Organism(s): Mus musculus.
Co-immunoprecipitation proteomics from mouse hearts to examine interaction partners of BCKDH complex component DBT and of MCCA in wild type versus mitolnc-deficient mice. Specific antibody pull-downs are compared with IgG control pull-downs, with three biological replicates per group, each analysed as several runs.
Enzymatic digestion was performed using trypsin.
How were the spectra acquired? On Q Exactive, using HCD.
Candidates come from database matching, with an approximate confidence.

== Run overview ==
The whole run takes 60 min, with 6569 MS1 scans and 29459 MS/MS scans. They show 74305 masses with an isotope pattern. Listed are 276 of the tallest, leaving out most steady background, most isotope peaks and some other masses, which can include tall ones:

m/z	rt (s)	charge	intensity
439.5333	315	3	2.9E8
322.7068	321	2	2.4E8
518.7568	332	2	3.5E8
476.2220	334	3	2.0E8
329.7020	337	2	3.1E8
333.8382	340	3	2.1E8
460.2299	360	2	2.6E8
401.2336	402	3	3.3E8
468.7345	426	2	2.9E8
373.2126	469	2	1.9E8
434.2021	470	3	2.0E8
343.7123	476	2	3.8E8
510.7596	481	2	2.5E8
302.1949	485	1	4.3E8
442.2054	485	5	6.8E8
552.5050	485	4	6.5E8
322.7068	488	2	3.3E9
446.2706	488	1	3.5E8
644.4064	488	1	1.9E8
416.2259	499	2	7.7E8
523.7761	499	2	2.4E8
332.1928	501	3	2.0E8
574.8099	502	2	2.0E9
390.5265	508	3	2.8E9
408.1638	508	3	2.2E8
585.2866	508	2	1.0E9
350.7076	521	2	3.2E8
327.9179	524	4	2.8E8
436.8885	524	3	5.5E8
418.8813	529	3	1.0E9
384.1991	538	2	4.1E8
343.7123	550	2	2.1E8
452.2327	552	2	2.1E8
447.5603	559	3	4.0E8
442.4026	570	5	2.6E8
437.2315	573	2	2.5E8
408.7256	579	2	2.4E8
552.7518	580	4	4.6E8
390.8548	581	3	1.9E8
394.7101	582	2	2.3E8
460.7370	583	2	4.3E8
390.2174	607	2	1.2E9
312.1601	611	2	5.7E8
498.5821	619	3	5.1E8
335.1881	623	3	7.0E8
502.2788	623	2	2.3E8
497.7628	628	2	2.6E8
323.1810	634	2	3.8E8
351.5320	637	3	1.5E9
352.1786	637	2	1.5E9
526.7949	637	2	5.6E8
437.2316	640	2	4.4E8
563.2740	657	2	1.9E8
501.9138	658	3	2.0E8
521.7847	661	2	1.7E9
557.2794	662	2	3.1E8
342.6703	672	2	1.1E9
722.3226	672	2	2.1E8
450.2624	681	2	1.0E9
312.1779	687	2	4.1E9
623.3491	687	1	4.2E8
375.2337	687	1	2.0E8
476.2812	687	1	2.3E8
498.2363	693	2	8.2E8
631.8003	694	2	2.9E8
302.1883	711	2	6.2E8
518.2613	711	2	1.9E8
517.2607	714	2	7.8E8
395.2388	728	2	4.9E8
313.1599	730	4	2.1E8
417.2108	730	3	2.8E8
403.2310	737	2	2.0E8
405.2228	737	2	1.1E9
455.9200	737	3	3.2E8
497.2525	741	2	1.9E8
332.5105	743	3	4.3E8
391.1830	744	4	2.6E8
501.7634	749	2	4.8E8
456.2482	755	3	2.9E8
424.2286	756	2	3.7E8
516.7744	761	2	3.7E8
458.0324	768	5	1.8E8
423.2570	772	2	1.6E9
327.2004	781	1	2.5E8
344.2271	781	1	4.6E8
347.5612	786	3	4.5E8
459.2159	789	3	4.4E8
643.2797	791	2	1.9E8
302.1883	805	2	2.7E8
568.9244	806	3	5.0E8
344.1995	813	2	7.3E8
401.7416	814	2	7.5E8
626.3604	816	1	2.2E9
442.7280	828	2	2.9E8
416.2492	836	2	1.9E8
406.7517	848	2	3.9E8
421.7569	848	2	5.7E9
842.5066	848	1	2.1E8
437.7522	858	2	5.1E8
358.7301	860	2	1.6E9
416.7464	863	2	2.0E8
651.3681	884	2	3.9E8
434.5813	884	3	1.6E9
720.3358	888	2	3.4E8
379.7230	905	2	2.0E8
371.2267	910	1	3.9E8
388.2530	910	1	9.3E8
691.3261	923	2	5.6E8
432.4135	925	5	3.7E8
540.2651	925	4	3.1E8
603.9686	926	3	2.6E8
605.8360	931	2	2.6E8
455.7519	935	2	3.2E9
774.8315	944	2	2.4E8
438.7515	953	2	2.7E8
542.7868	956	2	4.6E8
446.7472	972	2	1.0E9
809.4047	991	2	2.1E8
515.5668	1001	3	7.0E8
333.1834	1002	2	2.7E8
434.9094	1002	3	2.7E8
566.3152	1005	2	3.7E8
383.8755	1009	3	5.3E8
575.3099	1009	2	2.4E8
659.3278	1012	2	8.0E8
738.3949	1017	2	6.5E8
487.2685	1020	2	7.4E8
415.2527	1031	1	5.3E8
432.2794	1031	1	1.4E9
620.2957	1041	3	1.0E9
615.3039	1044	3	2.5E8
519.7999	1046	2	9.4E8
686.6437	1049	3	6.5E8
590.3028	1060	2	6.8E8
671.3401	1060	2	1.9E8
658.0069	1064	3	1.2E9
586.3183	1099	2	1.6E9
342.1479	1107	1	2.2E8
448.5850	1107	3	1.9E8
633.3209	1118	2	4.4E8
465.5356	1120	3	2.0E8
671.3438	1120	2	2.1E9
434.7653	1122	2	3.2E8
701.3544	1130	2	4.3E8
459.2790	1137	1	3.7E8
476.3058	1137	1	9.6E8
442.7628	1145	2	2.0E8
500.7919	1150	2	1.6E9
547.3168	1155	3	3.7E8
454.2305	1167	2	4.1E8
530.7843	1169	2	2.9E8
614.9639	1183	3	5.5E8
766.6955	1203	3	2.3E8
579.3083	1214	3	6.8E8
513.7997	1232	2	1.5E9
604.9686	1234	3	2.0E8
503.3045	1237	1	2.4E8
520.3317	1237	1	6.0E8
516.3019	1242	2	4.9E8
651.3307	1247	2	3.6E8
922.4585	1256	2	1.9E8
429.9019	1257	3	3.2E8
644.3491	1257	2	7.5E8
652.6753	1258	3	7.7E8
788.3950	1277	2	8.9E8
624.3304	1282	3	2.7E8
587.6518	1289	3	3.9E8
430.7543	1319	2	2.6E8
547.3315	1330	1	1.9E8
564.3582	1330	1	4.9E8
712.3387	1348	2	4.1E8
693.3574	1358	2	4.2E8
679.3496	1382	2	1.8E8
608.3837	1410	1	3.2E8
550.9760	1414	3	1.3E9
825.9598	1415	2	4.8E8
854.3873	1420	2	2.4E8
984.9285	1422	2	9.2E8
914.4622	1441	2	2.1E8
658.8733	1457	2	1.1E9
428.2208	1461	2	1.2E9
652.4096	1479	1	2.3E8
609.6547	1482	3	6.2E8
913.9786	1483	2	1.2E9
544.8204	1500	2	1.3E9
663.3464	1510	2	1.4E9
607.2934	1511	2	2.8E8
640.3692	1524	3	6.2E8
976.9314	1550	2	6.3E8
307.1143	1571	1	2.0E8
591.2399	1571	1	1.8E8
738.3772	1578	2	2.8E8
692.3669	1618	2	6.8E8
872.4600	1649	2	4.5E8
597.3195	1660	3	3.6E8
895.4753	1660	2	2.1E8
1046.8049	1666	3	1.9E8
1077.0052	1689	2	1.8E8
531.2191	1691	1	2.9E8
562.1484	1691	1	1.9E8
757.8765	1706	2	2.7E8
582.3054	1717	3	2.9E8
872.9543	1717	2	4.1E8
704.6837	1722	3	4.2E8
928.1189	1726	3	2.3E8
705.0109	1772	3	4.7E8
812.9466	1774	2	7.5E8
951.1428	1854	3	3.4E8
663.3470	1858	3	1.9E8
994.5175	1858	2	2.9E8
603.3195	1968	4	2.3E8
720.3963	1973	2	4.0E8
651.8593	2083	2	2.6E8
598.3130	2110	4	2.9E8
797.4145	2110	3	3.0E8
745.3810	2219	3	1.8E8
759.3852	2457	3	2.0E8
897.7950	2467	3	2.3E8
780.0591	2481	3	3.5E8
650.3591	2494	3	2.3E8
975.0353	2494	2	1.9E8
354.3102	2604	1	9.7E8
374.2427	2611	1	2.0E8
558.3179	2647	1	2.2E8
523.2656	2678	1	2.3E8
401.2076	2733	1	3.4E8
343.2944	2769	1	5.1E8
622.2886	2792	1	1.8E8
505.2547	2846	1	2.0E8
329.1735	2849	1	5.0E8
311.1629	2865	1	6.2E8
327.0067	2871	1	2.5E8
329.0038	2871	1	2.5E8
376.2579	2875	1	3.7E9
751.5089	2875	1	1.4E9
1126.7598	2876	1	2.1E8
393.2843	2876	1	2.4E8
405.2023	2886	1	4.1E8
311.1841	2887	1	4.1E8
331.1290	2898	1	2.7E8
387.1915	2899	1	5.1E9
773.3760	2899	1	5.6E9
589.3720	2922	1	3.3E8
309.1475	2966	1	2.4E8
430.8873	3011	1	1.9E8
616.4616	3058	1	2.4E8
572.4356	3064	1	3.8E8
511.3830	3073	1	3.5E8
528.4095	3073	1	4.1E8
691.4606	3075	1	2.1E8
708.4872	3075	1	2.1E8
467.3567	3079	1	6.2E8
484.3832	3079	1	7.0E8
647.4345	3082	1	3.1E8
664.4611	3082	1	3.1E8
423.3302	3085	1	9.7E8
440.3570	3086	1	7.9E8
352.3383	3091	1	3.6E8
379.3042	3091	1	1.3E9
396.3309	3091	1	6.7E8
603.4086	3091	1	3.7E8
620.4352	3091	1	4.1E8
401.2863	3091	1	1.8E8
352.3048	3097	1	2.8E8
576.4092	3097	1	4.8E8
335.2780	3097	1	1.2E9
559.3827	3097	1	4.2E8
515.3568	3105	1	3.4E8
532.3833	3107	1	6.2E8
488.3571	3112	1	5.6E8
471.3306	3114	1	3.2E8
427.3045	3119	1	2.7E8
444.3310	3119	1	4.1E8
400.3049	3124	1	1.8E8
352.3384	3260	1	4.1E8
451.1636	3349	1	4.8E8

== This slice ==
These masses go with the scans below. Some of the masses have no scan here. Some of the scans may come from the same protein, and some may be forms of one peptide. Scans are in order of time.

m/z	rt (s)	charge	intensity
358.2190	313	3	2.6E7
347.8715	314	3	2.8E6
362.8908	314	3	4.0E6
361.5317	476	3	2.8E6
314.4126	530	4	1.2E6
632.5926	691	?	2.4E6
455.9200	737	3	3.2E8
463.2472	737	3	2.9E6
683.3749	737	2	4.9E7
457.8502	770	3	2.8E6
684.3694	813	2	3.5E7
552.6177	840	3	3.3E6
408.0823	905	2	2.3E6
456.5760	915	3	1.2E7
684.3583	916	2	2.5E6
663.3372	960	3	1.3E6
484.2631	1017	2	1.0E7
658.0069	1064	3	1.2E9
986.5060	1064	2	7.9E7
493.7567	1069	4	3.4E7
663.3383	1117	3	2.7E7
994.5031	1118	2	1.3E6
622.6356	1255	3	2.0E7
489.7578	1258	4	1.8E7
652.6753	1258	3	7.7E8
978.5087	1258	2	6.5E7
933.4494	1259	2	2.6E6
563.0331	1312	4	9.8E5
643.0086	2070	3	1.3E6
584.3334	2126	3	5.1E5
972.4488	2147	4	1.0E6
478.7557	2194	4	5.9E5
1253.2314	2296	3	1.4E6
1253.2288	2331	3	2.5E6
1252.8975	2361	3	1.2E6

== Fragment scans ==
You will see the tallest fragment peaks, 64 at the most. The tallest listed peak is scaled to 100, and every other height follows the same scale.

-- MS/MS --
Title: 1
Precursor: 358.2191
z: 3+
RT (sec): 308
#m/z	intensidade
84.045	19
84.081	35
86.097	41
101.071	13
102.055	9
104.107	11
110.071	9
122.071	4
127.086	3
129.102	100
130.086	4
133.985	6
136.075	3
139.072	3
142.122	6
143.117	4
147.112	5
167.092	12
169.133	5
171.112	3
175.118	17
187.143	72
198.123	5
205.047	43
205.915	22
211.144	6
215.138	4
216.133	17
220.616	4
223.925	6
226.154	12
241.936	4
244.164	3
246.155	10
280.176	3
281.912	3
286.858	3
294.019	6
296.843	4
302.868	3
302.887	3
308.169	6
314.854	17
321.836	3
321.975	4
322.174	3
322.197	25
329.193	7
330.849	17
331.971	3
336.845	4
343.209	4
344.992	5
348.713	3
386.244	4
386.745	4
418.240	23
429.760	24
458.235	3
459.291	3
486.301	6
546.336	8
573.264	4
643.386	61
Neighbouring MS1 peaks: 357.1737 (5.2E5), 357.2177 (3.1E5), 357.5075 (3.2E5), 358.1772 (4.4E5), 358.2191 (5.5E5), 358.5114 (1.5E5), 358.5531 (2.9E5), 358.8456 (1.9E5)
Peptide call: TISKPKGSVR (prob. 0.99)
Source protein: Immunoglobulin heavy constant gamma 2A (Ighg2a, P01865) (or a close relative)
Peaks accounted for: a2+ (187.143) | y6+ (643.386) | imm. L/I (86.097) | imm. K-NH3 (84.081) | y6++ (322.197) | y8++ (429.760) | y4+ (418.240) | y1+ (175.118) | y5+ (546.336) | y9++ (486.301) | y7++ (386.244) | y3-H2O+ (343.209) | b2+ (215.138)

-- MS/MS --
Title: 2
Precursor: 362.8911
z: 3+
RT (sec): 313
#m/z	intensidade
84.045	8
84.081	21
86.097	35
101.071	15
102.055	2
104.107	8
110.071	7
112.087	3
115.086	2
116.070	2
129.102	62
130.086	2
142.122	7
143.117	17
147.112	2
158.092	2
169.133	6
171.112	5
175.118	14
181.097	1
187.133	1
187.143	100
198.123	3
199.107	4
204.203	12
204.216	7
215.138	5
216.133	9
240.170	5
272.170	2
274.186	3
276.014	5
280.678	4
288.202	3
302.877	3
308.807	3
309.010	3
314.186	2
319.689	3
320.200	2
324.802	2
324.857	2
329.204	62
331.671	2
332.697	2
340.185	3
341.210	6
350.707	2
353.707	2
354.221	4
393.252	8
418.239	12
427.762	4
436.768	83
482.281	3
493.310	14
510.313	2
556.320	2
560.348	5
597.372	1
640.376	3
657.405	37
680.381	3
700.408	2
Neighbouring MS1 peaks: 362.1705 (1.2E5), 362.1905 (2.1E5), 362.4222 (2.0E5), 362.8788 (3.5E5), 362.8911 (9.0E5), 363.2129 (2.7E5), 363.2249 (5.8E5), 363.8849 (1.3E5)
Against scan 1, this peptide measures about 14.02 Da heavier. Shared peaks include scan 1's b2+, y1+ and y4+. Moved by the same mass, divided by the ion's charge: that scan's y5+ to 560.348, y6+ to 657.405, y6++ to 329.204, y7++ to 393.252, y8++ to 436.768.
Peptide call: TISKPK[+14.0157]GSVR (prob. 0.90)
Source protein: Immunoglobulin heavy constant gamma 2A (Ighg2a, P01865) (or a close relative)
Peaks accounted for: a2+ (187.143) | y8++ (436.768) | y6++ (329.204) | y6+ (657.405) | imm. L/I (86.097) | imm. K-NH3 (84.081) | y1+ (175.118) | y9++ (493.310) | y4+ (418.239) | internal SK (216.133) | y7++ (393.252) | y5+ (560.348) | internal PK[+14.0157] (240.170) | b2+ (215.138) | y5++ (280.678) | y8-H2O++ (427.762) | imm. R-NH3 (112.087) | y6-NH3+ (640.376) | internal SK-H2O (198.123) | y2+ (274.186) | y1-NH3+ (158.092) | y6-H2O++ (320.200)

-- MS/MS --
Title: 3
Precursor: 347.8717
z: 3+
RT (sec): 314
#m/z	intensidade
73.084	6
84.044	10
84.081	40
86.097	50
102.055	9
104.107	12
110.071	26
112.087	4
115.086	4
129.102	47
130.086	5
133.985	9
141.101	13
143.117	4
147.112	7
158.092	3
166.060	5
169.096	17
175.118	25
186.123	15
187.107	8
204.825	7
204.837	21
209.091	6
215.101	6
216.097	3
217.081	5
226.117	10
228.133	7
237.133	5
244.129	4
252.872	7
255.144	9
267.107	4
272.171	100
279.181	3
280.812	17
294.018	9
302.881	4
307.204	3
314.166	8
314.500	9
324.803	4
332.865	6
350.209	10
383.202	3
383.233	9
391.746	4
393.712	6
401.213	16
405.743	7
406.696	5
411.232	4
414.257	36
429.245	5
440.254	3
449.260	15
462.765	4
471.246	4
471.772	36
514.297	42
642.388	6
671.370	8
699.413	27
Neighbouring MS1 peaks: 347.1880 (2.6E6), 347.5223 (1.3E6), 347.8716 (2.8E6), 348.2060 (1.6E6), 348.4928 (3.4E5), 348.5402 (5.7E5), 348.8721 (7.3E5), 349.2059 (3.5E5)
Peptide call: VDKK[+57.0215]IEPR (prob. 0.70)
Source protein: Immunoglobulin heavy constant gamma 2A (Ighg2a, P01865) (or a close relative), if the peptide is right
Peaks accounted for: y2+ (272.171) | imm. L/I (86.097) | y4+ (514.297) | imm. K-NH3 (84.081) | y6++ (414.257) | y7++ (471.772) | y5+ (699.413) | y1+ (175.118) | y3+ (401.213) | imm. E-H2O (84.044) | y5++ (350.209) | imm. E (102.055) | y2-NH3+ (255.144) | a2+ (187.107) | y6-NH3++ (405.743) | b2+ (215.101) | internal DKK[+57.0215] (429.245) | imm. R-NH3 (112.087) | internal DK (244.129) | y7-H2O++ (462.765) | y1-NH3+ (158.092) | y3-H2O+ (383.202)

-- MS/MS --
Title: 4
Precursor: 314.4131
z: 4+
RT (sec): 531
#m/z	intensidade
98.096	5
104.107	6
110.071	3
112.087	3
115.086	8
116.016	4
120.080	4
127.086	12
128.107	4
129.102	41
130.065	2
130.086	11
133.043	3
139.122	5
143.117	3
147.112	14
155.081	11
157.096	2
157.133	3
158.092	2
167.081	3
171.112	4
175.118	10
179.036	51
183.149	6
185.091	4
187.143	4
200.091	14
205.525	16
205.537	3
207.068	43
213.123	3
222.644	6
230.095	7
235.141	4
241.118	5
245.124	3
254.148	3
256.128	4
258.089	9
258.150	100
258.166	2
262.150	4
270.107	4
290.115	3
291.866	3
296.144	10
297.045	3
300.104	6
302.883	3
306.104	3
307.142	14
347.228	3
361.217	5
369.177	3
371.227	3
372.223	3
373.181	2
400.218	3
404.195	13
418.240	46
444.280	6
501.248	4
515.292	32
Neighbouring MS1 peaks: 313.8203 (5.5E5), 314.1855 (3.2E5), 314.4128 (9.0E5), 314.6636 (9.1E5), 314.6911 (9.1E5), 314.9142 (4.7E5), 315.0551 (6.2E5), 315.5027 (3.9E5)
Peptide call: GPTIKPC[+57.0215]PPC[+57.0215]K (prob. 0.99)
Source protein: Immunoglobulin heavy constant gamma 2A (Ighg2a, P01865) (or a close relative)
Peaks accounted for: y1-H2O+ (129.102) | y2+ (307.142) | y1+ (147.112) | y3+ (404.195) | a2+ (127.086) | y1-NH3+ (130.086) | b2+ (155.081) | y7+++ (296.144) | y4+ (501.248) | b3+ (256.128) | y2-NH3+ (290.115) | imm. C(cam) (133.043)

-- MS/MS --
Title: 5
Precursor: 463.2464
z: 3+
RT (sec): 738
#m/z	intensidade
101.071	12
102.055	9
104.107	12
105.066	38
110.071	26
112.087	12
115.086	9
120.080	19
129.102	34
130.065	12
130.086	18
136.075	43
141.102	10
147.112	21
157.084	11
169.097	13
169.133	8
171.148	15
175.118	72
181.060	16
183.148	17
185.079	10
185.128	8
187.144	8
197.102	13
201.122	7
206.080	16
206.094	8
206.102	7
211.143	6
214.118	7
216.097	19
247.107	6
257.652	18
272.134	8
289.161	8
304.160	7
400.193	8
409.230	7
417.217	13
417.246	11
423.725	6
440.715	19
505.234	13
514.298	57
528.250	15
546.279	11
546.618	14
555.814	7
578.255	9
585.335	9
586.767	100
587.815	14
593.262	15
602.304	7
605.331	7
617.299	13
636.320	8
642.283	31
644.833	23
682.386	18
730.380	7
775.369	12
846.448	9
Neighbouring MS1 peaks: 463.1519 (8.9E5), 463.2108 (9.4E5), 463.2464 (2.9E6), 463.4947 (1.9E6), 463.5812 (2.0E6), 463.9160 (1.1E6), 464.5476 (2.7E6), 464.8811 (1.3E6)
Peptide call: VNNKDLPAPIER plus a sodium ion in place of a proton (+21.982 Da), site not determined (prob. 0.90)
Source protein: Immunoglobulin heavy constant gamma 2A (Ighg2a, P01865) (or a close relative)
Peaks accounted for: y1+ (175.118) | y4+ (514.298) | y11++ (644.833) | y4++ (257.652) | y6+ (682.386) | b5+ (593.262) | y10++ (587.815) | imm. R-NH3 (112.087) | y3+ (417.246) | y5+ (585.335) | imm. E (102.055) | y11-NH3++ (636.320) | b2+ (214.118) | y2+ (304.160)

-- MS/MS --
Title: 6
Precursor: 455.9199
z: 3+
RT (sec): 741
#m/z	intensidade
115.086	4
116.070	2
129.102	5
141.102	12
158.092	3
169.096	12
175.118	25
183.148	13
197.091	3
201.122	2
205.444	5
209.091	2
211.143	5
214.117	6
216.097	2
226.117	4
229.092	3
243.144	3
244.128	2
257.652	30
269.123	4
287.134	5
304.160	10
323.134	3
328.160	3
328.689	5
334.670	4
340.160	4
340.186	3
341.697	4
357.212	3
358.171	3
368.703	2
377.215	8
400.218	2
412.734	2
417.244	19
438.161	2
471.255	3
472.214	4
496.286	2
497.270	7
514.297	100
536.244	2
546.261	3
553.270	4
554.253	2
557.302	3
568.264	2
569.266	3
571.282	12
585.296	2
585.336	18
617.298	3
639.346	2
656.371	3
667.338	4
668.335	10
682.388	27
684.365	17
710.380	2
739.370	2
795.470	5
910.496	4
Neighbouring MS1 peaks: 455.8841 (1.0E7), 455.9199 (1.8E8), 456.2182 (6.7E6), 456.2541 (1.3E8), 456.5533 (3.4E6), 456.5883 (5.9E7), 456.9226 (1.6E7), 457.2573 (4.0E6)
Compared with scan 5, the neutral mass is about 21.98 Da lighter. The peaks in common include that scan's b2+, y1+, y2+, y3+, y4+, y4++, y5+ and y6+. Moved by the same mass: scan 5's b5+ to 571.282.
Peptide call: VNNKDLPAPIER (prob. 0.99)
Source protein: Immunoglobulin heavy constant gamma 2A (Ighg2a, P01865) (or a close relative)
Peaks accounted for: y4+ (514.297) | y4++ (257.652) | y6+ (682.388) | y1+ (175.118) | y3+ (417.244) | y5+ (585.336) | b6+ (684.365) | internal LP-CO (183.148) | b5+ (571.282) | internal PA-CO (141.102) | internal PA (169.096) | y2+ (304.160) | y4-NH3+ (497.270) | b2+ (214.117) | y2-NH3+ (287.134) | internal LP (211.143) | y7+ (795.470) | b6-NH3+ (667.338) | internal NNKD (472.214) | y8+ (910.496) | b5-H2O+ (553.270) | y6++ (341.697) | internal NKD (358.171) | internal PIE (340.186) | b2-NH3+ (197.091) | internal NN (229.092) | internal KDL (357.212) | internal NK (243.144) | a6+ (656.371) | y1-NH3+ (158.092) | internal NKDL (471.255) | b3+ (328.160) | internal KD (244.128) | b5-NH3+ (554.253) | y3-NH3+ (400.218) | y4-H2O+ (496.286)

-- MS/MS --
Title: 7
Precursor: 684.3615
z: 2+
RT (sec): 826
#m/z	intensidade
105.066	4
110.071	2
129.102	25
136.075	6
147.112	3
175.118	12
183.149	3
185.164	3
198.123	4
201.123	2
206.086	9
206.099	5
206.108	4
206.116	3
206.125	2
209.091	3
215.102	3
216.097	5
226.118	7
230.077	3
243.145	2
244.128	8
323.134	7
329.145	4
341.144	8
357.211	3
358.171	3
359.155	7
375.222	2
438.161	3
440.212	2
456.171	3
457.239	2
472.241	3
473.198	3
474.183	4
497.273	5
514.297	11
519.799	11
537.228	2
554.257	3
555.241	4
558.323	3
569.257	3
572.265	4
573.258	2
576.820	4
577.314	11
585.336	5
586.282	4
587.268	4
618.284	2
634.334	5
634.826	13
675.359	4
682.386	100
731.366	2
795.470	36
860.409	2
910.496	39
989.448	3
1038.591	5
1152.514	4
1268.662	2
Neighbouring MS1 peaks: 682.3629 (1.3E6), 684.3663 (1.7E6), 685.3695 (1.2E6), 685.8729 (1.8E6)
Peptide call: VN[+0.9840]NKDLPAPIER picked at isotope +1 (prob. 0.85)
Source protein: Immunoglobulin heavy constant gamma 2A (Ighg2a, P01865) (or a close relative)
Peaks accounted for: y6+ (682.386) | y8+ (910.496) | y7+ (795.470) | y1+ (175.118) | y9++ (519.799) | y4+ (514.297) | internal KD (244.128) | y5+ (585.336) | y11++ (634.334) | y9+ (1038.591) | y4-NH3+ (497.273) | b5+ (572.265) | y10++ (576.820) | b3+ (329.145) | b5-NH3+ (555.241) | p-NH3++ (675.359) | internal N[+0.9840]N (230.077) | internal N[+0.9840]NK (358.171) | internal N[+0.9840]NKD (473.198) | b2+ (215.102) | b5-H2O+ (554.257) | internal KDL (357.211) | b4-NH3+ (440.212) | internal NK (243.145) | b4+ (457.239)

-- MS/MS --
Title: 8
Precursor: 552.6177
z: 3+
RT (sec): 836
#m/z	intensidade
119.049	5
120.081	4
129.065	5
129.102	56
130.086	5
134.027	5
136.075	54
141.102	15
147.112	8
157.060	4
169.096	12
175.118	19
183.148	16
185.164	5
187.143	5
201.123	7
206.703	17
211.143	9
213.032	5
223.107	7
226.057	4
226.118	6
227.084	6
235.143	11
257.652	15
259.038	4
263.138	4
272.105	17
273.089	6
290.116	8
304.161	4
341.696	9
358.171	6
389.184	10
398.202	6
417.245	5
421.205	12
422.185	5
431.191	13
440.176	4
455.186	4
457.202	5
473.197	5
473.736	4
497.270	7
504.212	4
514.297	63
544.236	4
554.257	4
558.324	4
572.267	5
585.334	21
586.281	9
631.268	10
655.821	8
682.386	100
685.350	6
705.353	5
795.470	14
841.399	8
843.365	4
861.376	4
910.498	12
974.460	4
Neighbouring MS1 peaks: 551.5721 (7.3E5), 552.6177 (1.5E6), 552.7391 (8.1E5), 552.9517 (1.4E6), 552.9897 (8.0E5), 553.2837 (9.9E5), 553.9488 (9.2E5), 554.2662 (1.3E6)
Peptide call: none found

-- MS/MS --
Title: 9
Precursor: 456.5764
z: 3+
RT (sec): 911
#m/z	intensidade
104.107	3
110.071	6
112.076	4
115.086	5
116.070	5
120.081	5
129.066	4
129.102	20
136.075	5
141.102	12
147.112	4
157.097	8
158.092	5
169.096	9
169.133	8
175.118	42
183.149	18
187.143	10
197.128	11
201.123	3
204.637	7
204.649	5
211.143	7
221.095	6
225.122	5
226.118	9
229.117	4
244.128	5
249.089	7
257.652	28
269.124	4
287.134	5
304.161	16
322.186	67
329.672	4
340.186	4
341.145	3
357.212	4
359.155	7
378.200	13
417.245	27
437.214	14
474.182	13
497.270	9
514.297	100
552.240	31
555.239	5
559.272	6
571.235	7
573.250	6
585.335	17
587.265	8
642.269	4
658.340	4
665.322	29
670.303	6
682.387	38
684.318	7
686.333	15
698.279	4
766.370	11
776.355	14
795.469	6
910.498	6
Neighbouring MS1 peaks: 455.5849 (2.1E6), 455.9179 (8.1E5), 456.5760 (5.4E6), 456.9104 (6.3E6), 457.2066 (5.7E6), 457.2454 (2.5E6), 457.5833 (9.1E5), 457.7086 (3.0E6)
Against scan 6, the neutral mass is about 1.97 Da heavier. Shared peaks include scan 6's y2+, y3+, y4+, y4++, y5+, y6+, y7+ and y8+. Shifted by that mass: scan 6's b5+ to 573.250, b6+ to 686.333.
Peptide call: VN[+0.9840]N[+0.9840]KDLPAPIER (prob. 0.98)
Source protein: Immunoglobulin heavy constant gamma 2A (Ighg2a, P01865) (or a close relative)
Peaks accounted for: y4+ (514.297) | y1+ (175.118) | y6+ (682.387) | y4++ (257.652) | y3+ (417.245) | internal LP-CO (183.149) | y5+ (585.335) | y2+ (304.161) | b6+ (686.333) | internal N[+0.9840]N[+0.9840]KD (474.182) | internal PA-CO (141.102) | internal PA (169.096) | y4-NH3+ (497.270) | internal LP (211.143) | internal N[+0.9840]N[+0.9840]K (359.155) | y8+ (910.498) | y7+ (795.469) | b5+ (573.250) | y1-NH3+ (158.092) | b5-H2O+ (555.239) | internal N[+0.9840]K (244.128) | a6+ (658.340) | internal PIE (340.186) | internal KDL (357.212) | internal DL (229.117) | internal DL-CO (201.123)

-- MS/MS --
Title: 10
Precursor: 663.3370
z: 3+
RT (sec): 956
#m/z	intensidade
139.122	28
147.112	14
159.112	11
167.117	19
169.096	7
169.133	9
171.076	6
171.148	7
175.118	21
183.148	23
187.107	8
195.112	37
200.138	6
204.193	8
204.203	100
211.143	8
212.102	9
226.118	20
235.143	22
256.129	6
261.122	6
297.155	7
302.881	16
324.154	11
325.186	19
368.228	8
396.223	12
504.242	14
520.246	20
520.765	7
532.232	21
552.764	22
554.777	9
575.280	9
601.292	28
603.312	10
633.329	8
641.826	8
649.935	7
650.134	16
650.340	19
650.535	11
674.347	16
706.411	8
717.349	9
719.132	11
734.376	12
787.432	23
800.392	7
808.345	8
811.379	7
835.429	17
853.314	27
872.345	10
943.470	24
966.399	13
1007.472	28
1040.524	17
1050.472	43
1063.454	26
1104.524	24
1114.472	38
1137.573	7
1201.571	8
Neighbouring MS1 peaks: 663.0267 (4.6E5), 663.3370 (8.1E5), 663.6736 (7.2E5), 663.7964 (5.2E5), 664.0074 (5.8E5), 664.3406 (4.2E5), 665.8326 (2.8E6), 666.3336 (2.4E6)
Peptide call: unidentified

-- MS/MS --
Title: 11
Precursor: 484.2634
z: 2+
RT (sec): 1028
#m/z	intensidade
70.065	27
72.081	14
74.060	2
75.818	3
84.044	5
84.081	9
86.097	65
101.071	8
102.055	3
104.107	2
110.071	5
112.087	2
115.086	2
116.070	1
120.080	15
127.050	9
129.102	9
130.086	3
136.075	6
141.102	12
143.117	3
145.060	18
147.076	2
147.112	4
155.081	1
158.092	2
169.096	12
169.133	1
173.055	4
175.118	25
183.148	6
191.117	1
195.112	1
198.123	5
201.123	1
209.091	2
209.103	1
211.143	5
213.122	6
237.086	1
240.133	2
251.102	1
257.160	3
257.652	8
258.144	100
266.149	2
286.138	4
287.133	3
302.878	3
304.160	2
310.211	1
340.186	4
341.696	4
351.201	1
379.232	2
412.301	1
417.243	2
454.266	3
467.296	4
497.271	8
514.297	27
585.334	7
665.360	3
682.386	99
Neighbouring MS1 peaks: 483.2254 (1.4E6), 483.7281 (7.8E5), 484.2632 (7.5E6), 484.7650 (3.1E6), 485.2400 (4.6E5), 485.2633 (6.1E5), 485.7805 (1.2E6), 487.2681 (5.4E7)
Compared with scan 6, this peptide measures about 398.23 Da lighter. Recurring here: scan 6's y1+, y2+, y3+, y4+, y4++, y5+, y6+ and y6++. Shifted by that mass: that scan's b5+ to 173.055 (b1+ here), b6+ to 286.138 (b2+ here).
Peptide call: [+57.0215]-DLPAPIER (prob. 0.80) / D[+57.0215]LPAPIER (prob. 0.05)
Source protein: Immunoglobulin heavy constant gamma 2A (Ighg2a, P01865) (or a close relative)
Peaks accounted for (best match): a2+ (258.144) | y6+ (682.386) | imm. L/I (86.097) | imm. P (70.065) | y4+ (514.297) | y1+ (175.118) | a1+ (145.060) | internal PA-CO (141.102) | internal PA (169.096) | y4++ (257.652) | y4-NH3+ (497.271) | y5+ (585.334) | internal LP-CO (183.148) | imm. E-H2O (84.044) | internal LP (211.143) | b2+ (286.138) | internal PIE (340.186) | y6++ (341.696) | b1+ (173.055) | y6-NH3+ (665.360) | y2-NH3+ (287.133) | imm. E (102.055) | y2+ (304.160) | internal PAP (266.149) | y1-NH3+ (158.092) | imm. R-NH3 (112.087) | y3+ (417.243) | internal LPAP (379.232)

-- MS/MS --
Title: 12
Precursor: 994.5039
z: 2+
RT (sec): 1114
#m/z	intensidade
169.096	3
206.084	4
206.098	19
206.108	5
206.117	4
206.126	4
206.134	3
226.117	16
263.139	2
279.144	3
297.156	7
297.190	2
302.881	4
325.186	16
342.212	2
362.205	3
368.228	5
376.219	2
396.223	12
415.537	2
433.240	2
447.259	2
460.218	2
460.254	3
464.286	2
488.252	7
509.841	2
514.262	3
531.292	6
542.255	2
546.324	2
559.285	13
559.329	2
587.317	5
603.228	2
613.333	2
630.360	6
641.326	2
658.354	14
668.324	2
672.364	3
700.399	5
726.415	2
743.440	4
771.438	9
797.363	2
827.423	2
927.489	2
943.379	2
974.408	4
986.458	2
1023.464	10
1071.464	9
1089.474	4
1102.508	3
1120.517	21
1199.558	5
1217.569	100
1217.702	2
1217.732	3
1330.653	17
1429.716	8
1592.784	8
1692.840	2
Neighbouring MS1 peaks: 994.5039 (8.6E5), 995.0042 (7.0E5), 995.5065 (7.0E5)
Peptide call: APQVYVLPPPEEEM[+31.9898]TKK (prob. 0.85)
Source protein: Immunoglobulin heavy constant gamma 2A (Ighg2a, P01865) (or a close relative)
Peaks accounted for: y10+ (1217.569) | y9+ (1120.517) | y11+ (1330.653) | internal PQ (226.117) | internal PQV (325.186) | b6+ (658.354) | b5+ (559.285) | b4+ (396.223) | y8+ (1023.464) | b7+ (771.438) | y13+ (1592.784) | y12+ (1429.716) | b3+ (297.156) | internal PQVY (488.252) | a6+ (630.360) | a5+ (531.292) | internal PQVYV (587.317) | a4+ (368.228) | internal PQVYVL (700.399) | y10-H2O+ (1199.558) | a7+ (743.440) | internal VYV (362.205) | b2+ (169.096) | y9-H2O+ (1102.508) | b3-H2O+ (279.144) | y5+ (668.324) | b6-NH3+ (641.326) | y6+ (797.363) | internal VY (263.139) | b5-NH3+ (542.255)

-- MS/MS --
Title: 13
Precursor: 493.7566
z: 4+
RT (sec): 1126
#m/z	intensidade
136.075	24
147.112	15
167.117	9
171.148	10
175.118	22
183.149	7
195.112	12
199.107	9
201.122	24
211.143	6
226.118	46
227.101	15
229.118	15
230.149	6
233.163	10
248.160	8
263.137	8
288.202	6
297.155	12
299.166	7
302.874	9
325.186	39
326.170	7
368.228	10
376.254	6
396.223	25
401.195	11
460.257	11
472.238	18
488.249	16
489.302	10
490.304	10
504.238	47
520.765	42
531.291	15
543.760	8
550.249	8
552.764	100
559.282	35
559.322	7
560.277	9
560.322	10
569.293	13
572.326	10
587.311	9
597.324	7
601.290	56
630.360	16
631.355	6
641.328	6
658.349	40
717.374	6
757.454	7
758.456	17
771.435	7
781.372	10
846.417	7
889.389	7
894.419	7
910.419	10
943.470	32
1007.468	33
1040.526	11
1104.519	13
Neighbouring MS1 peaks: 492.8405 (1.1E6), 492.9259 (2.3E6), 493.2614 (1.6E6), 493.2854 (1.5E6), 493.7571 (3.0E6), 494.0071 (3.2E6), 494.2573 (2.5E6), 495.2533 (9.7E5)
Against scan 12, the neutral mass is about 16.00 Da lighter. The peaks in common include scan 12's b3+, b4+, b5+, b6+ and b7+. Moved by the same mass: scan 12's y6+ to 781.372, y8+ to 1007.468, y9+ to 1104.519.
Peptide call: APQVYVLPPPEEEM[+15.9949]TKK (prob. 0.98)
Source protein: Immunoglobulin heavy constant gamma 2A (Ighg2a, P01865) (or a close relative)
Peaks accounted for: y9++ (552.764) | y10++ (601.290) | y8++ (504.238) | internal PQ (226.118) | y9-CH4SO++ (520.765) | b6+ (658.349) | internal PQV (325.186) | b5+ (559.282) | y8+ (1007.468) | y8-CH4SO+ (943.470) | b4+ (396.223) | imm. Y (136.075) | y8-CH4SO++ (472.238) | a6+ (630.360) | internal PQVY (488.249) | internal PE (227.101) | a5+ (531.291) | y1+ (147.112) | y9+ (1104.519) | y10-CH4SO++ (569.293) | internal PP (195.112) | b3+ (297.155) | y9-CH4SO+ (1040.526) | y10+++ (401.195) | a4+ (368.228) | y7+ (910.419) | y6+ (781.372) | internal PP-CO (167.117) | internal PE-CO (199.107) | internal VY (263.137) | y9-H2O++ (543.760) | internal PPPEE (550.249) | b7+ (771.435) | y7-CH4SO+ (846.417) | internal LP-CO (183.149) | internal LP (211.143) | y6-CH4SO+ (717.374) | b6-NH3+ (641.328) | y3+ (376.254) | internal TK (230.149)

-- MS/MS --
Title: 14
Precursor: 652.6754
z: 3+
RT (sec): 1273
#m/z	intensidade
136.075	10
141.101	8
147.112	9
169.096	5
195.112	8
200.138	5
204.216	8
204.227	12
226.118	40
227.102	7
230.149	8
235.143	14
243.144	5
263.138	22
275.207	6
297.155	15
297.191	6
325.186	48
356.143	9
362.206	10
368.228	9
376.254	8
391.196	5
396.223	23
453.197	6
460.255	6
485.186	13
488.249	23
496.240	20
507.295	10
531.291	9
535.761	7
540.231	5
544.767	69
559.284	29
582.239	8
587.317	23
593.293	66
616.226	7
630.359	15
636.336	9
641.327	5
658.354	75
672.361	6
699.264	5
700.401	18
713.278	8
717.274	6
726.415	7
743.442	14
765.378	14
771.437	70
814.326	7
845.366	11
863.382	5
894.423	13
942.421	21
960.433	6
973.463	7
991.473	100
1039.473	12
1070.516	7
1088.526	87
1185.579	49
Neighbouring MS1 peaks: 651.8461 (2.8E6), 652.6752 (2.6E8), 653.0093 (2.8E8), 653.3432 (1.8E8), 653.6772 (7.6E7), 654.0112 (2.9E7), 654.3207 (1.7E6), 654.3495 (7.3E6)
Relative to scan 13, the neutral mass is about 15.99 Da lighter. The peaks in common include scan 13's b3+, b4+, b5+, b6+, b7+, y1+ and y3+. Moved by the same mass, divided by the ion's charge: that scan's y6+ to 765.378, y7+ to 894.423, y8+ to 991.473, y8++ to 496.240, y9+ to 1088.526.
Peptide call: APQVYVLPPPEEEMTKK (prob. 0.99)
Source protein: Immunoglobulin heavy constant gamma 2A (Ighg2a, P01865) (or a close relative)
Peaks accounted for: y8+ (991.473) | y9+ (1088.526) | b6+ (658.354) | b7+ (771.437) | y9++ (544.767) | y10++ (593.293) | y10+ (1185.579) | internal PQV (325.186) | internal PQ (226.118) | b5+ (559.284) | internal PQVY (488.249) | internal PQVYV (587.317) | b4+ (396.223) | internal VY (263.138) | y8++ (496.240) | internal PQVYVL (700.401) | a6+ (630.359) | b3+ (297.155) | internal VY-CO (235.143) | a7+ (743.442) | y6+ (765.378) | y7+ (894.423) | internal PEEE (485.186) | imm. Y (136.075) | internal VYV (362.206) | y4+ (507.295) | y1+ (147.112) | a4+ (368.228) | a5+ (531.291) | y5+ (636.336) | internal PEE (356.143) | internal PPEEE (582.239) | y3+ (376.254) | internal PP (195.112) | a2+ (141.101) | internal TK (230.149) | internal PPEEEM (713.278) | internal PEEEM (616.226) | internal PE (227.102) | y9-H2O++ (535.761) | y9-H2O+ (1070.516) | y8-H2O+ (973.463) | internal PEEEMT (717.274) | y2+ (275.207) | internal PPEE (453.197) | b2+ (169.096) | internal QVY (391.196) | b6-NH3+ (641.327)

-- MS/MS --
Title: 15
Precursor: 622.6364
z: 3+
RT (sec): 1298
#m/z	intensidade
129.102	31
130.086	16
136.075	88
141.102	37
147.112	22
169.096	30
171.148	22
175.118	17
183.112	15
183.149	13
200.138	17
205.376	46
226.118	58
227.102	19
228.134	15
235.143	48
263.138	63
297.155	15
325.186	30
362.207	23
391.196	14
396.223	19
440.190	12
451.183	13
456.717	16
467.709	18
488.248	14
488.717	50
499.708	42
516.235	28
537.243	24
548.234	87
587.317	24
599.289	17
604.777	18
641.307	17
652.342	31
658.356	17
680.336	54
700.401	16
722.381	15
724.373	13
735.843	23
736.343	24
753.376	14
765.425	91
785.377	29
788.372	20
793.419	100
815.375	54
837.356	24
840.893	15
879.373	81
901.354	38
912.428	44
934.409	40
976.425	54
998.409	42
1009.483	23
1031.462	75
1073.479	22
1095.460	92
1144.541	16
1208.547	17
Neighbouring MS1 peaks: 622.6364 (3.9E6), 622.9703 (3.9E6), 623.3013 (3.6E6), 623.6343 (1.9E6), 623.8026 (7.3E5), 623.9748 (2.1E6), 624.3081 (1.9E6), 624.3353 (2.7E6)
Compared with scan 13, the neutral mass is about 106.11 Da lighter. Shared peaks include scan 13's b3+, b4+, b6+ and y1+. Shifted by that mass, divided by the ion's charge: scan 13's y8+ to 901.354 (y7+ here), y8++ to 451.183 (y7++ here), y9+ to 998.409 (y8+ here), y9++ to 499.708 (y8++ here), y10++ to 548.234 (y9++ here).
Peptide call: APQVYVLPPPEEEM[+15.9949]TK, carrying a sodium ion in place of a proton (+21.982 Da) at an undetermined site (prob. 0.85)
Source protein: Immunoglobulin heavy constant gamma 2A (Ighg2a, P01865) (or a close relative)
Peaks accounted for: y9+ (1095.460) | imm. Y (136.075) | y9++ (548.234) | y9-CH4SO+ (1031.462) | y8++ (499.708) | y8+ (998.409) | y8-CH4SO+ (934.409) | y7+ (901.354) | a2+ (141.102) | y1-H2O+ (129.102) | b2+ (169.096) | internal PQV (325.186) | y13++ (785.377) | y9-CH4SO++ (516.235) | y12++ iso1 (736.343) | y7-CH4SO+ (837.356) | internal PQVYV (587.317) | y12++ (735.843) | internal VYV (362.207) | y1+ (147.112) | b4+ (396.223) | y8-CH4SO++ (467.709) | y10++ (604.777) | b6+ (658.356) | y10+ (1208.547) | y10-CH4SO+ (1144.541) | y1-NH3+ (130.086) | internal PQVYVL (700.401) | b3+ (297.155) | y14-NH3++ (840.893) | internal PQVY (488.248) | y13-CH4SO++ (753.376) | internal QVY (391.196) | y7++ (451.183)

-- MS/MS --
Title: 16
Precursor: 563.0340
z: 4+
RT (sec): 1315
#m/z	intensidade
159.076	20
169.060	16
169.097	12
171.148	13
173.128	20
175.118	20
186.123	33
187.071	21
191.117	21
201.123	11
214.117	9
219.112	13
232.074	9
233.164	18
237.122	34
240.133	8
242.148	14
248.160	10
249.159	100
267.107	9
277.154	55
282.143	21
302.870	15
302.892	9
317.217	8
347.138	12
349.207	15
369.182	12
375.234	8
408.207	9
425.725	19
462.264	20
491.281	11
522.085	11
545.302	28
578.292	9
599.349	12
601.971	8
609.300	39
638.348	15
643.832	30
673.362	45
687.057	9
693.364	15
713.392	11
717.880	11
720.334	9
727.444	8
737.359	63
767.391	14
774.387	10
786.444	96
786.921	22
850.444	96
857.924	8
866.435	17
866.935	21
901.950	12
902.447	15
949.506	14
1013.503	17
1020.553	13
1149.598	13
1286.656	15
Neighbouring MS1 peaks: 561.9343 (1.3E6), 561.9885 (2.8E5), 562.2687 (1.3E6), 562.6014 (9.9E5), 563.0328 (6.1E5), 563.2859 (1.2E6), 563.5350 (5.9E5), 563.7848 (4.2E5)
Peptide call: [+42.0106]-GSLFAC[+57.0215]SVVHEGLHNHLTTK (prob. 0.70)
Source protein: a variant or close relative of Immunoglobulin heavy constant gamma 2A (Ighg2a, P01865), if the peptide is right
Peaks accounted for: y7+ (850.444) | y11++ (643.832) | b3-H2O+ (282.143) | y15++ iso1 (866.935) | b2+ (187.071) | a2+ (159.076) | y7++ (425.725) | y15++ (866.435) | b2-H2O+ (169.060) | y16++ iso1 (902.447) | y11+ (1286.656) | y3+ (349.207) | y12++ (693.364) | y10+ (1149.598) | y9+ (1020.553) | y16++ (901.950) | internal C[+57.0215]SV (347.138) | y5+ (599.349) | y6+ (713.392) | y2+ (248.160) | y15-NH3++ (857.924)

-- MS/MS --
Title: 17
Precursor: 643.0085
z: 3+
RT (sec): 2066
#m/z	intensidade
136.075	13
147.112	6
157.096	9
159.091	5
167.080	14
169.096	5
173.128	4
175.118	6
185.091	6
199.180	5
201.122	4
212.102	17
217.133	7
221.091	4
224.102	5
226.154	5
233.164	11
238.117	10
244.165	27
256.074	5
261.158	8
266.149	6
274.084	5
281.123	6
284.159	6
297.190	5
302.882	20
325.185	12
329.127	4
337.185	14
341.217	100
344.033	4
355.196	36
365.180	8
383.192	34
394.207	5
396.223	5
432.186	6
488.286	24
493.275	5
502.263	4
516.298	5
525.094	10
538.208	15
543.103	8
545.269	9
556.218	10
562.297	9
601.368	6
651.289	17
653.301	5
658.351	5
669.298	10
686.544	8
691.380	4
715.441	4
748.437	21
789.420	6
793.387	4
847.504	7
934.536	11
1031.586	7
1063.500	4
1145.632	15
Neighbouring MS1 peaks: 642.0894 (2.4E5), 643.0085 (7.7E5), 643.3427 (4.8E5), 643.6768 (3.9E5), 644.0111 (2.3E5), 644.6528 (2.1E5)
Peptide call: C[+57.0215]P[+15.9949]APNLLGGPSVFIFPPK (prob. 0.50) / C[+57.0215]PAP[+15.9949]NLLGGPSVFIFPPK (prob. 0.20)
Source protein: Immunoglobulin heavy constant gamma 2A (Ighg2a, P01865) (or a close relative), if the peptide is right
Peaks accounted for (best match): y3+ (341.217) | y2+ (244.165) | y4+ (488.286) | y6+ (748.437) | internal PN (212.102) | b6-H2O+ (651.289) | b5-H2O+ (538.208) | y11+ (1145.632) | internal PNL (325.185) | y8+ (934.536) | internal FI-CO (233.164) | b6+ (669.298) | b5+ (556.218) | internal P[+15.9949]A-CO (157.096) | internal FI (261.158) | y9+ (1031.586) | y7+ (847.504) | internal P[+15.9949]A (185.091) | y5+ (601.368) | y1+ (147.112) | internal PSV (284.159) | internal PSV-H2O (266.149) | y2-H2O+ (226.154) | y9++ (516.298) | internal AP (169.096) | b2-H2O+ (256.074) | b2+ (274.084) | internal APNL (396.223) | internal PSVFIF (691.380)

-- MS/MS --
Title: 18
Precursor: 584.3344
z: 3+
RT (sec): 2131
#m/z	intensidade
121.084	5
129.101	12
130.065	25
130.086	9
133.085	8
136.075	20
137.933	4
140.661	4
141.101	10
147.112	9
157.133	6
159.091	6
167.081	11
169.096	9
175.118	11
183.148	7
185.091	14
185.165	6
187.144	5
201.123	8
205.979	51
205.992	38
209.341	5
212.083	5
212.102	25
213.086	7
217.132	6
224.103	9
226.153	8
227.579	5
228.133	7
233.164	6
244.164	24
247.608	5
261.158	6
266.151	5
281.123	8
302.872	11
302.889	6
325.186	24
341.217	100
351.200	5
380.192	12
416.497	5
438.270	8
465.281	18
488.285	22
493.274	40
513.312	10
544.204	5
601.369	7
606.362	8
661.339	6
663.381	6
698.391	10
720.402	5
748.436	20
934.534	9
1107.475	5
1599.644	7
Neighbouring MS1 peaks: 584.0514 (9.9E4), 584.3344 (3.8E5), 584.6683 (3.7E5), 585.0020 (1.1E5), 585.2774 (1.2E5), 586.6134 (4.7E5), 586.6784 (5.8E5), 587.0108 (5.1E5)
Peptide call: PAPNLLGGPSVFIFPPK (prob. 0.99)
Source protein: Immunoglobulin heavy constant gamma 2A (Ighg2a, P01865) (or a close relative)
Peaks accounted for: y3+ (341.217) | b5+ (493.274) | internal GGP (212.102) | y2+ (244.164) | internal PNL (325.186) | y4+ (488.285) | y6+ (748.436) | a5+ (465.281) | b4+ (380.192) | y1-H2O+ (129.101) | a2+ (141.101) | y8+ (934.534) | y1+ (147.112) | b2+ (169.096) | y1-NH3+ (130.086) | b6+ (606.362) | internal PNLL (438.270) | y2-H2O+ (226.153) | internal LGG (228.133) | y5+ (601.369) | b7+ (663.381) | b3+ (266.151) | b8+ (720.402)

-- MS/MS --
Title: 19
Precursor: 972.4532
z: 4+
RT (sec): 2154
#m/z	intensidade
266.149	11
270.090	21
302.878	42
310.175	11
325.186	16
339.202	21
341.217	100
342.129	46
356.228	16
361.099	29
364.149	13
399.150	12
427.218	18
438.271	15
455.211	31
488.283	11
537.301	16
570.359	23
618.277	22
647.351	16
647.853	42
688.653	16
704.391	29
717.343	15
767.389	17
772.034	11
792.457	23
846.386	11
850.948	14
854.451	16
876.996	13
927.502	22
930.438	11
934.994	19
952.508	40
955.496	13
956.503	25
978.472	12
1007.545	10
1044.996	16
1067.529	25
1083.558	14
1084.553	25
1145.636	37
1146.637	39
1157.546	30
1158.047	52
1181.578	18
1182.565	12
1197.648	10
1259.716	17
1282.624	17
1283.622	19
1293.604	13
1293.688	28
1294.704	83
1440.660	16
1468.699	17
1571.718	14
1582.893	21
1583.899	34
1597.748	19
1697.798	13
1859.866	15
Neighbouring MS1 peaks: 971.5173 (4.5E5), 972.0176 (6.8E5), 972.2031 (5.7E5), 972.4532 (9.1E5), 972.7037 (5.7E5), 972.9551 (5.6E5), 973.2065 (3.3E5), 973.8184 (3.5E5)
Peptide call: KQVTLTC[+57.0215]M[+15.9949]VTDFMPEDIYVEWTNN[+0.9840]GKTELNYK picked at isotope +2 (prob. 0.90)
Source protein: Immunoglobulin heavy constant gamma 2A (Ighg2a, P01865) (or a close relative)
Peaks accounted for: y19++ iso1 (1158.047) | internal PED (342.129) | y8+ (952.508) | internal PEDI (455.211) | y19++ (1157.546) | y9+ (1067.529) | b5+ (570.359) | internal PEDIY (618.277) | b3-NH3+ (339.202) | y13+ (1597.748) | y11+ iso1 (1283.622) | y10+ (1181.578) | y6+ (767.389) | y12+ (1468.699) | y11+ (1282.624) | y4+ (537.301) | b3+ (356.228) | y15+ (1859.866) | internal PEDIYV (717.343) | b13+ (1571.718) | b11+ (1293.604) | internal TDF (364.149) | b8+ (978.472) | y2+ (310.175) | y15++ (930.438) | y19+++ (772.034)

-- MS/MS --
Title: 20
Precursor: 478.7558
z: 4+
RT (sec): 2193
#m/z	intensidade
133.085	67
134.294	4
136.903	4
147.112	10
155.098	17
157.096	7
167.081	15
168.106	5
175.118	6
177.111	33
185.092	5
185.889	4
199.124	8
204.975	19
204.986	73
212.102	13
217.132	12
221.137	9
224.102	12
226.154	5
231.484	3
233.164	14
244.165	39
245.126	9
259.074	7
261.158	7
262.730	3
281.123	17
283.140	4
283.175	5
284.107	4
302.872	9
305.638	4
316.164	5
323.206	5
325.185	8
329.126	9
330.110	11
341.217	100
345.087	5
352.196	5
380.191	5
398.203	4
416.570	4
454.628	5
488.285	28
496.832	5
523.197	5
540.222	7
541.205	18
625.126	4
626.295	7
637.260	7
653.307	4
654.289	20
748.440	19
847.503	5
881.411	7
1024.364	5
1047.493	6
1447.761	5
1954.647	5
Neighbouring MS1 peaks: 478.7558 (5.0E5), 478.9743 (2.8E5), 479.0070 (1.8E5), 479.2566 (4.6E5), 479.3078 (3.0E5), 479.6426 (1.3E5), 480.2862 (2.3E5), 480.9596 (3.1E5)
Relative to scan 18, this peptide measures about 161.01 Da heavier. Shared peaks include scan 18's y1+, y2+, y3+, y4+ and y6+. Moved by the same mass: scan 18's b4+ to 541.205 (b5+ here), b5+ to 654.289 (b6+ here), b8+ to 881.411 (b9+ here).
Peptide call: C[+57.0215]PAPN[+0.9840]LLGGPSVFIFPPK (prob. 0.80)
Source protein: Immunoglobulin heavy constant gamma 2A (Ighg2a, P01865) (or a close relative), if the peptide is right
Peaks accounted for: y3+ (341.217) | y2+ (244.165) | y4+ (488.285) | b6+ (654.289) | y6+ (748.440) | b5+ (541.205) | internal GGP (212.102) | y1+ (147.112) | b3+ (329.126) | internal LGGP (325.185) | a6+ (626.295) | b9+ (881.411) | b6-NH3+ (637.260) | b11-H2O+ (1047.493) | y2-H2O+ (226.154) | b5-H2O+ (523.197) | y3-H2O+ (323.206) | y7+ (847.503)

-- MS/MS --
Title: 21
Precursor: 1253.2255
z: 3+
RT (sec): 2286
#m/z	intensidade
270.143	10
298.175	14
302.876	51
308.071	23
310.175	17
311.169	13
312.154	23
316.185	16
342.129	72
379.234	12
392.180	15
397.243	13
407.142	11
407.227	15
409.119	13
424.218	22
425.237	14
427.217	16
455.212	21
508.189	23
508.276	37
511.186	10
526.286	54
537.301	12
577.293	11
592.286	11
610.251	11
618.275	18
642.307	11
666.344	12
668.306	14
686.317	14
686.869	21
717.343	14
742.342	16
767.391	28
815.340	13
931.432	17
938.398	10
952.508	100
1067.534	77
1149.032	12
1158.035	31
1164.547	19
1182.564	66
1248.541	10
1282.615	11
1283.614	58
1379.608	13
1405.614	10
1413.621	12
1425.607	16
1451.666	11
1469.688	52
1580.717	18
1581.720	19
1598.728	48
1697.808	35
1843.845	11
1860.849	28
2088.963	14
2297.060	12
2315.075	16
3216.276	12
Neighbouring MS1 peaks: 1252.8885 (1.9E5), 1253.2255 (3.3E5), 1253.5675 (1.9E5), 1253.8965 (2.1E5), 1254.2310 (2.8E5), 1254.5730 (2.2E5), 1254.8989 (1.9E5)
Peptide call: QVTLTC[+57.0215]M[+15.9949]VTDFMPEDIYVEWTN[+0.9840]N[+0.9840]GKTELNYK (prob. 0.85) / QVTLTC[+57.0215]MVTDFM[+15.9949]PEDIYVEWTN[+0.9840]N[+0.9840]GKTELNYK (prob. 0.05)
Source protein: Immunoglobulin heavy constant gamma 2A (Ighg2a, P01865) (or a close relative)
Peaks accounted for (best match): y8+ (952.508) | y9+ (1067.534) | internal PED (342.129) | y10+ (1182.564) | y11+ (1283.614) | b5-NH3+ (526.286) | y12+ (1469.688) | y13+ (1598.728) | y14+ (1697.808) | y19++ (1158.035) | y6+ (767.391) | y15+ (1860.849) | internal TC[+57.0215]M[+15.9949]V (508.189) | internal C[+57.0215]M[+15.9949] (308.071) | b3-NH3+ (312.154) | y3+ (424.218) | internal PEDI (455.212) | y13-H2O+ iso1 (1581.720) | y10-H2O+ (1164.547) | internal PEDIY (618.275) | y13-H2O+ (1580.717) | y2+ (310.175) | b8-H2O+ (931.432) | y19+ (2315.075) | internal TLT (316.185) | b12-H2O+ (1425.607) | internal DIY (392.180) | b4-NH3+ (425.237) | internal PEDIYV (717.343) | y17+ (2088.963) | internal TLT-H2O (298.175) | b6-NH3+ (686.317) | internal TC[+57.0215]M[+15.9949] (409.119) | b3-H2O+ (311.169) | y4+ (537.301) | y19-H2O++ (1149.032) | y19-H2O+ (2297.060) | y5+ (666.344) | internal C[+57.0215]M[+15.9949]V (407.142) | y15-NH3+ (1843.845) | y11++ (642.307) | y12-H2O+ (1451.666)

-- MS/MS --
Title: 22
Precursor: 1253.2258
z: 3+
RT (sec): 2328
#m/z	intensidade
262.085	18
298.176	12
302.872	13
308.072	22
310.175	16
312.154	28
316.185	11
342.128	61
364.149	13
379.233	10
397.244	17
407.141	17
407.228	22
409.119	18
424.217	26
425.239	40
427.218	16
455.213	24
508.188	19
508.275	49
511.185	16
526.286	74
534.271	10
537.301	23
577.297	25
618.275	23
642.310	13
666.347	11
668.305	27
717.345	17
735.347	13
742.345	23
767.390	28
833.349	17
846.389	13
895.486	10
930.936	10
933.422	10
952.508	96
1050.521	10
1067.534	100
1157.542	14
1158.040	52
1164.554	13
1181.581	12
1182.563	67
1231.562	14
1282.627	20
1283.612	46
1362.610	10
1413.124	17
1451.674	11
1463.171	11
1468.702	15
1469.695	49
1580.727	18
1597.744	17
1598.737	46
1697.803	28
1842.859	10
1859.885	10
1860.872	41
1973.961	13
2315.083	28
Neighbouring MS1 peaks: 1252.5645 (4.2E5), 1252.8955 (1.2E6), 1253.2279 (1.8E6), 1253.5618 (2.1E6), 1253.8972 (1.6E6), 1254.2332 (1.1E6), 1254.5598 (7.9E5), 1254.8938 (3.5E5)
The same precursor as scan 21. A modification may sit on another residue here, which would move the fragments between the two sites. Recurring here: that scan's y11+, y11++, y12+, y13+, y14+, y15+, y19+ and y19++.
Peptide call: QVTLTC[+57.0215]MVTDFM[+15.9949]PEDIYVEWTN[+0.9840]N[+0.9840]GKTELNYK (prob. 0.85)
Source protein: Immunoglobulin heavy constant gamma 2A (Ighg2a, P01865) (or a close relative)
Peaks accounted for: y9+ (1067.534) | y8+ (952.508) | b5-NH3+ (526.286) | y10+ (1182.563) | internal PED (342.128) | y19++ (1158.040) | y12+ (1469.695) | y11+ (1283.612) | y13+ (1598.737) | y15+ (1860.872) | b4-NH3+ (425.239) | y14+ (1697.803) | b3-NH3+ (312.154) | y19+ (2315.083) | y6+ (767.390) | y3+ (424.217) | internal PEDI (455.213) | internal PEDIY (618.275) | y4+ (537.301) | y13-H2O+ (1580.727) | internal TC[+57.0215] (262.085) | internal PEDIYV (717.345) | y23++ (1413.124) | y2+ (310.175) | internal TDFM[+15.9949] (511.185) | y20++ (1231.562) | y12++ (735.347) | internal TDF (364.149) | y10-H2O+ (1164.554) | y11++ (642.310) | y16+ (1973.961) | internal TLT-H2O (298.176) | y12-H2O+ (1451.674) | y5+ (666.347) | internal TLT (316.185) | y9-NH3+ (1050.521) | y15-H2O+ (1842.859) | y22++ (1362.610) | y15++ (930.936) | y7+ (895.486) | y9++ (534.271)

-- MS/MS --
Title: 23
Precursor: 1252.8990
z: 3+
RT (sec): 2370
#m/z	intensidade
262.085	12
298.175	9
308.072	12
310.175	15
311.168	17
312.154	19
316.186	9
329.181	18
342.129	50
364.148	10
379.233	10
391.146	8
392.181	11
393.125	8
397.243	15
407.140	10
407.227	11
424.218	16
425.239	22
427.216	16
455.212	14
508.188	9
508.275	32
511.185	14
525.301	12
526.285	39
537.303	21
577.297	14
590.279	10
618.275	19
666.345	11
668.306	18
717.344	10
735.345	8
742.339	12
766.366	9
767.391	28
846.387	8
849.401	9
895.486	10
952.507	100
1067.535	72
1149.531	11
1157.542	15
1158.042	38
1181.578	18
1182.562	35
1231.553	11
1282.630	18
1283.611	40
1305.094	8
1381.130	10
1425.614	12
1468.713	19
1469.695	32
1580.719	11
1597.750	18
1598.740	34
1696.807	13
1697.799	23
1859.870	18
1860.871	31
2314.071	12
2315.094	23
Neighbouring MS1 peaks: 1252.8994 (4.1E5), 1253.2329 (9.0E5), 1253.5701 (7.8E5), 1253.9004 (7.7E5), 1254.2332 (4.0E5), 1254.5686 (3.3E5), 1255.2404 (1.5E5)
Against scan 21, this peptide measures about 0.98 Da lighter. Recurring here: that scan's y2+, y3+, y4+, y5+, y6+, y8+ and y9+. Shifted by that mass: scan 21's y10+ to 1181.578, y11+ to 1282.630, y12+ to 1468.713, y13+ to 1597.750, y14+ to 1696.807.
Peptide call: QVTLTC[+57.0215]MVTDFM[+15.9949]PEDIYVEWTNN[+0.9840]GKTELNYK (prob. 0.60) / QVTLTC[+57.0215]M[+15.9949]VTDFMPEDIYVEWTNN[+0.9840]GKTELNYK (prob. 0.25)
Source protein: Immunoglobulin heavy constant gamma 2A (Ighg2a, P01865) (or a close relative)
Peaks accounted for (best match): y8+ (952.507) | y9+ (1067.535) | internal PED (342.129) | b5-NH3+ (526.285) | y19++ iso1 (1158.042) | y13+ iso1 (1598.740) | y15+ iso1 (1860.871) | y6+ (767.391) | y14+ iso1 (1697.799) | b4-NH3+ (425.239) | y4+ (537.303) | b3-NH3+ (312.154) | y12+ (1468.713) | internal PEDIY (618.275) | b3+ (329.181) | y10+ (1181.578) | y13+ (1597.750) | y15+ (1859.870) | y11+ (1282.630) | b3-H2O+ (311.168) | y3+ (424.218) | y19++ (1157.542) | y2+ (310.175) | internal TDFM[+15.9949] (511.185) | internal PEDI (455.212) | y14+ (1696.807) | internal TC[+57.0215] (262.085) | b12-H2O+ (1425.614) | b5-H2O+ (525.301) | y19+ (2314.071) | b10+ (1149.531) | y5+ (666.345) | y13-NH3+ (1580.719) | internal DIY (392.181) | internal TDF (364.148) | internal PEDIYV (717.344) | y7+ (895.486) | internal TLT-H2O (298.175) | internal TLT (316.186) | internal TC[+57.0215]M (393.125) | internal C[+57.0215]MV (391.146)

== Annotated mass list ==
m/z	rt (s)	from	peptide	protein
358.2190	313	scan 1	TISKPKGSVR	Ighg2a (or a close relative)
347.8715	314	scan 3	VDKK[+57.0215]IEPR (uncertain)	Ighg2a (or a close relative), if the peptide is right
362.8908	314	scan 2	TISKPK[+14.0157]GSVR	Ighg2a (or a close relative)
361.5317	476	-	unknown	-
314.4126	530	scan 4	GPTIKPC[+57.0215]PPC[+57.0215]K	Ighg2a (or a close relative)
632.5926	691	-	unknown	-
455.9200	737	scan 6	VNNKDLPAPIER	Ighg2a (or a close relative)
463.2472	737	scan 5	VNNKDLPAPIER + a sodium ion in place of a proton (+21.982 Da) (site open)	Ighg2a (or a close relative)
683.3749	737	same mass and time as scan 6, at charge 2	VNNKDLPAPIER	Ighg2a (or a close relative)
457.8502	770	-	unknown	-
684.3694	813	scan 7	VN[+0.9840]NKDLPAPIER picked at isotope +1	Ighg2a (or a close relative)
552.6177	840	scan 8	unknown	-
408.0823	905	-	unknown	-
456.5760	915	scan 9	VN[+0.9840]N[+0.9840]KDLPAPIER	Ighg2a (or a close relative)
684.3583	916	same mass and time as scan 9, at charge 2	VN[+0.9840]N[+0.9840]KDLPAPIER	Ighg2a (or a close relative)
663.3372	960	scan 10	unknown	-
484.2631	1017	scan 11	[+57.0215]-DLPAPIER (site uncertain)	Ighg2a (or a close relative)
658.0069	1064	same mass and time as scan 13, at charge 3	APQVYVLPPPEEEM[+15.9949]TKK	Ighg2a (or a close relative)
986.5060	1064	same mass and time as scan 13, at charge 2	APQVYVLPPPEEEM[+15.9949]TKK	Ighg2a (or a close relative)
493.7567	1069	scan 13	APQVYVLPPPEEEM[+15.9949]TKK	Ighg2a (or a close relative)
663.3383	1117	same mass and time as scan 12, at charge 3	APQVYVLPPPEEEM[+31.9898]TKK	Ighg2a (or a close relative)
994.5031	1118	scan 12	APQVYVLPPPEEEM[+31.9898]TKK	Ighg2a (or a close relative)
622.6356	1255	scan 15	APQVYVLPPPEEEM[+15.9949]TK, carrying a sodium ion in place of a proton (+21.982 Da) at an undetermined site	Ighg2a (or a close relative)
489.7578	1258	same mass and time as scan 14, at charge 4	APQVYVLPPPEEEMTKK	Ighg2a (or a close relative)
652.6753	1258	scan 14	APQVYVLPPPEEEMTKK	Ighg2a (or a close relative)
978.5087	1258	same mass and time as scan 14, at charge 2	APQVYVLPPPEEEMTKK	Ighg2a (or a close relative)
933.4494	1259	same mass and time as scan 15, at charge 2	APQVYVLPPPEEEM[+15.9949]TK and a sodium ion in place of a proton (+21.982 Da), position not fixed by the fragments	Ighg2a (or a close relative)
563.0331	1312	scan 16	[+42.0106]-GSLFAC[+57.0215]SVVHEGLHNHLTTK (uncertain)	a variant or close relative of Ighg2a, if the peptide is right
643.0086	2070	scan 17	C[+57.0215]P[+15.9949]APNLLGGPSVFIFPPK (uncertain)	Ighg2a (or a close relative), if the peptide is right
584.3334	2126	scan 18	PAPNLLGGPSVFIFPPK	Ighg2a (or a close relative)
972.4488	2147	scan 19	KQVTLTC[+57.0215]M[+15.9949]VTDFMPEDIYVEWTNN[+0.9840]GKTELNYK picked at isotope +2	Ighg2a (or a close relative)
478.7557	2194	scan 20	C[+57.0215]PAPN[+0.9840]LLGGPSVFIFPPK (uncertain)	Ighg2a (or a close relative), if the peptide is right
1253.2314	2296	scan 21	QVTLTC[+57.0215]M[+15.9949]VTDFMPEDIYVEWTN[+0.9840]N[+0.9840]GKTELNYK (site uncertain)	Ighg2a (or a close relative)
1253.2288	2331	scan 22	QVTLTC[+57.0215]MVTDFM[+15.9949]PEDIYVEWTN[+0.9840]N[+0.9840]GKTELNYK	Ighg2a (or a close relative)
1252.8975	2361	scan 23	QVTLTC[+57.0215]MVTDFM[+15.9949]PEDIYVEWTNN[+0.9840]GKTELNYK (site uncertain)	Ighg2a (or a close relative)

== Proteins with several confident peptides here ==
- Scans 1, 2, 4, 5, 6, 7, 9, 11, 12, 13, 14, 15, 18, 19, 21, 22 and 23: 9 peptides of Immunoglobulin heavy constant gamma 2A (Ighg2a, P01865). These scans cover residues 100-110, 112-128 and 205-274 of its 398 residues. Each could also come from a close relative. Scans 3, 16, 17 and 20 may belong here too.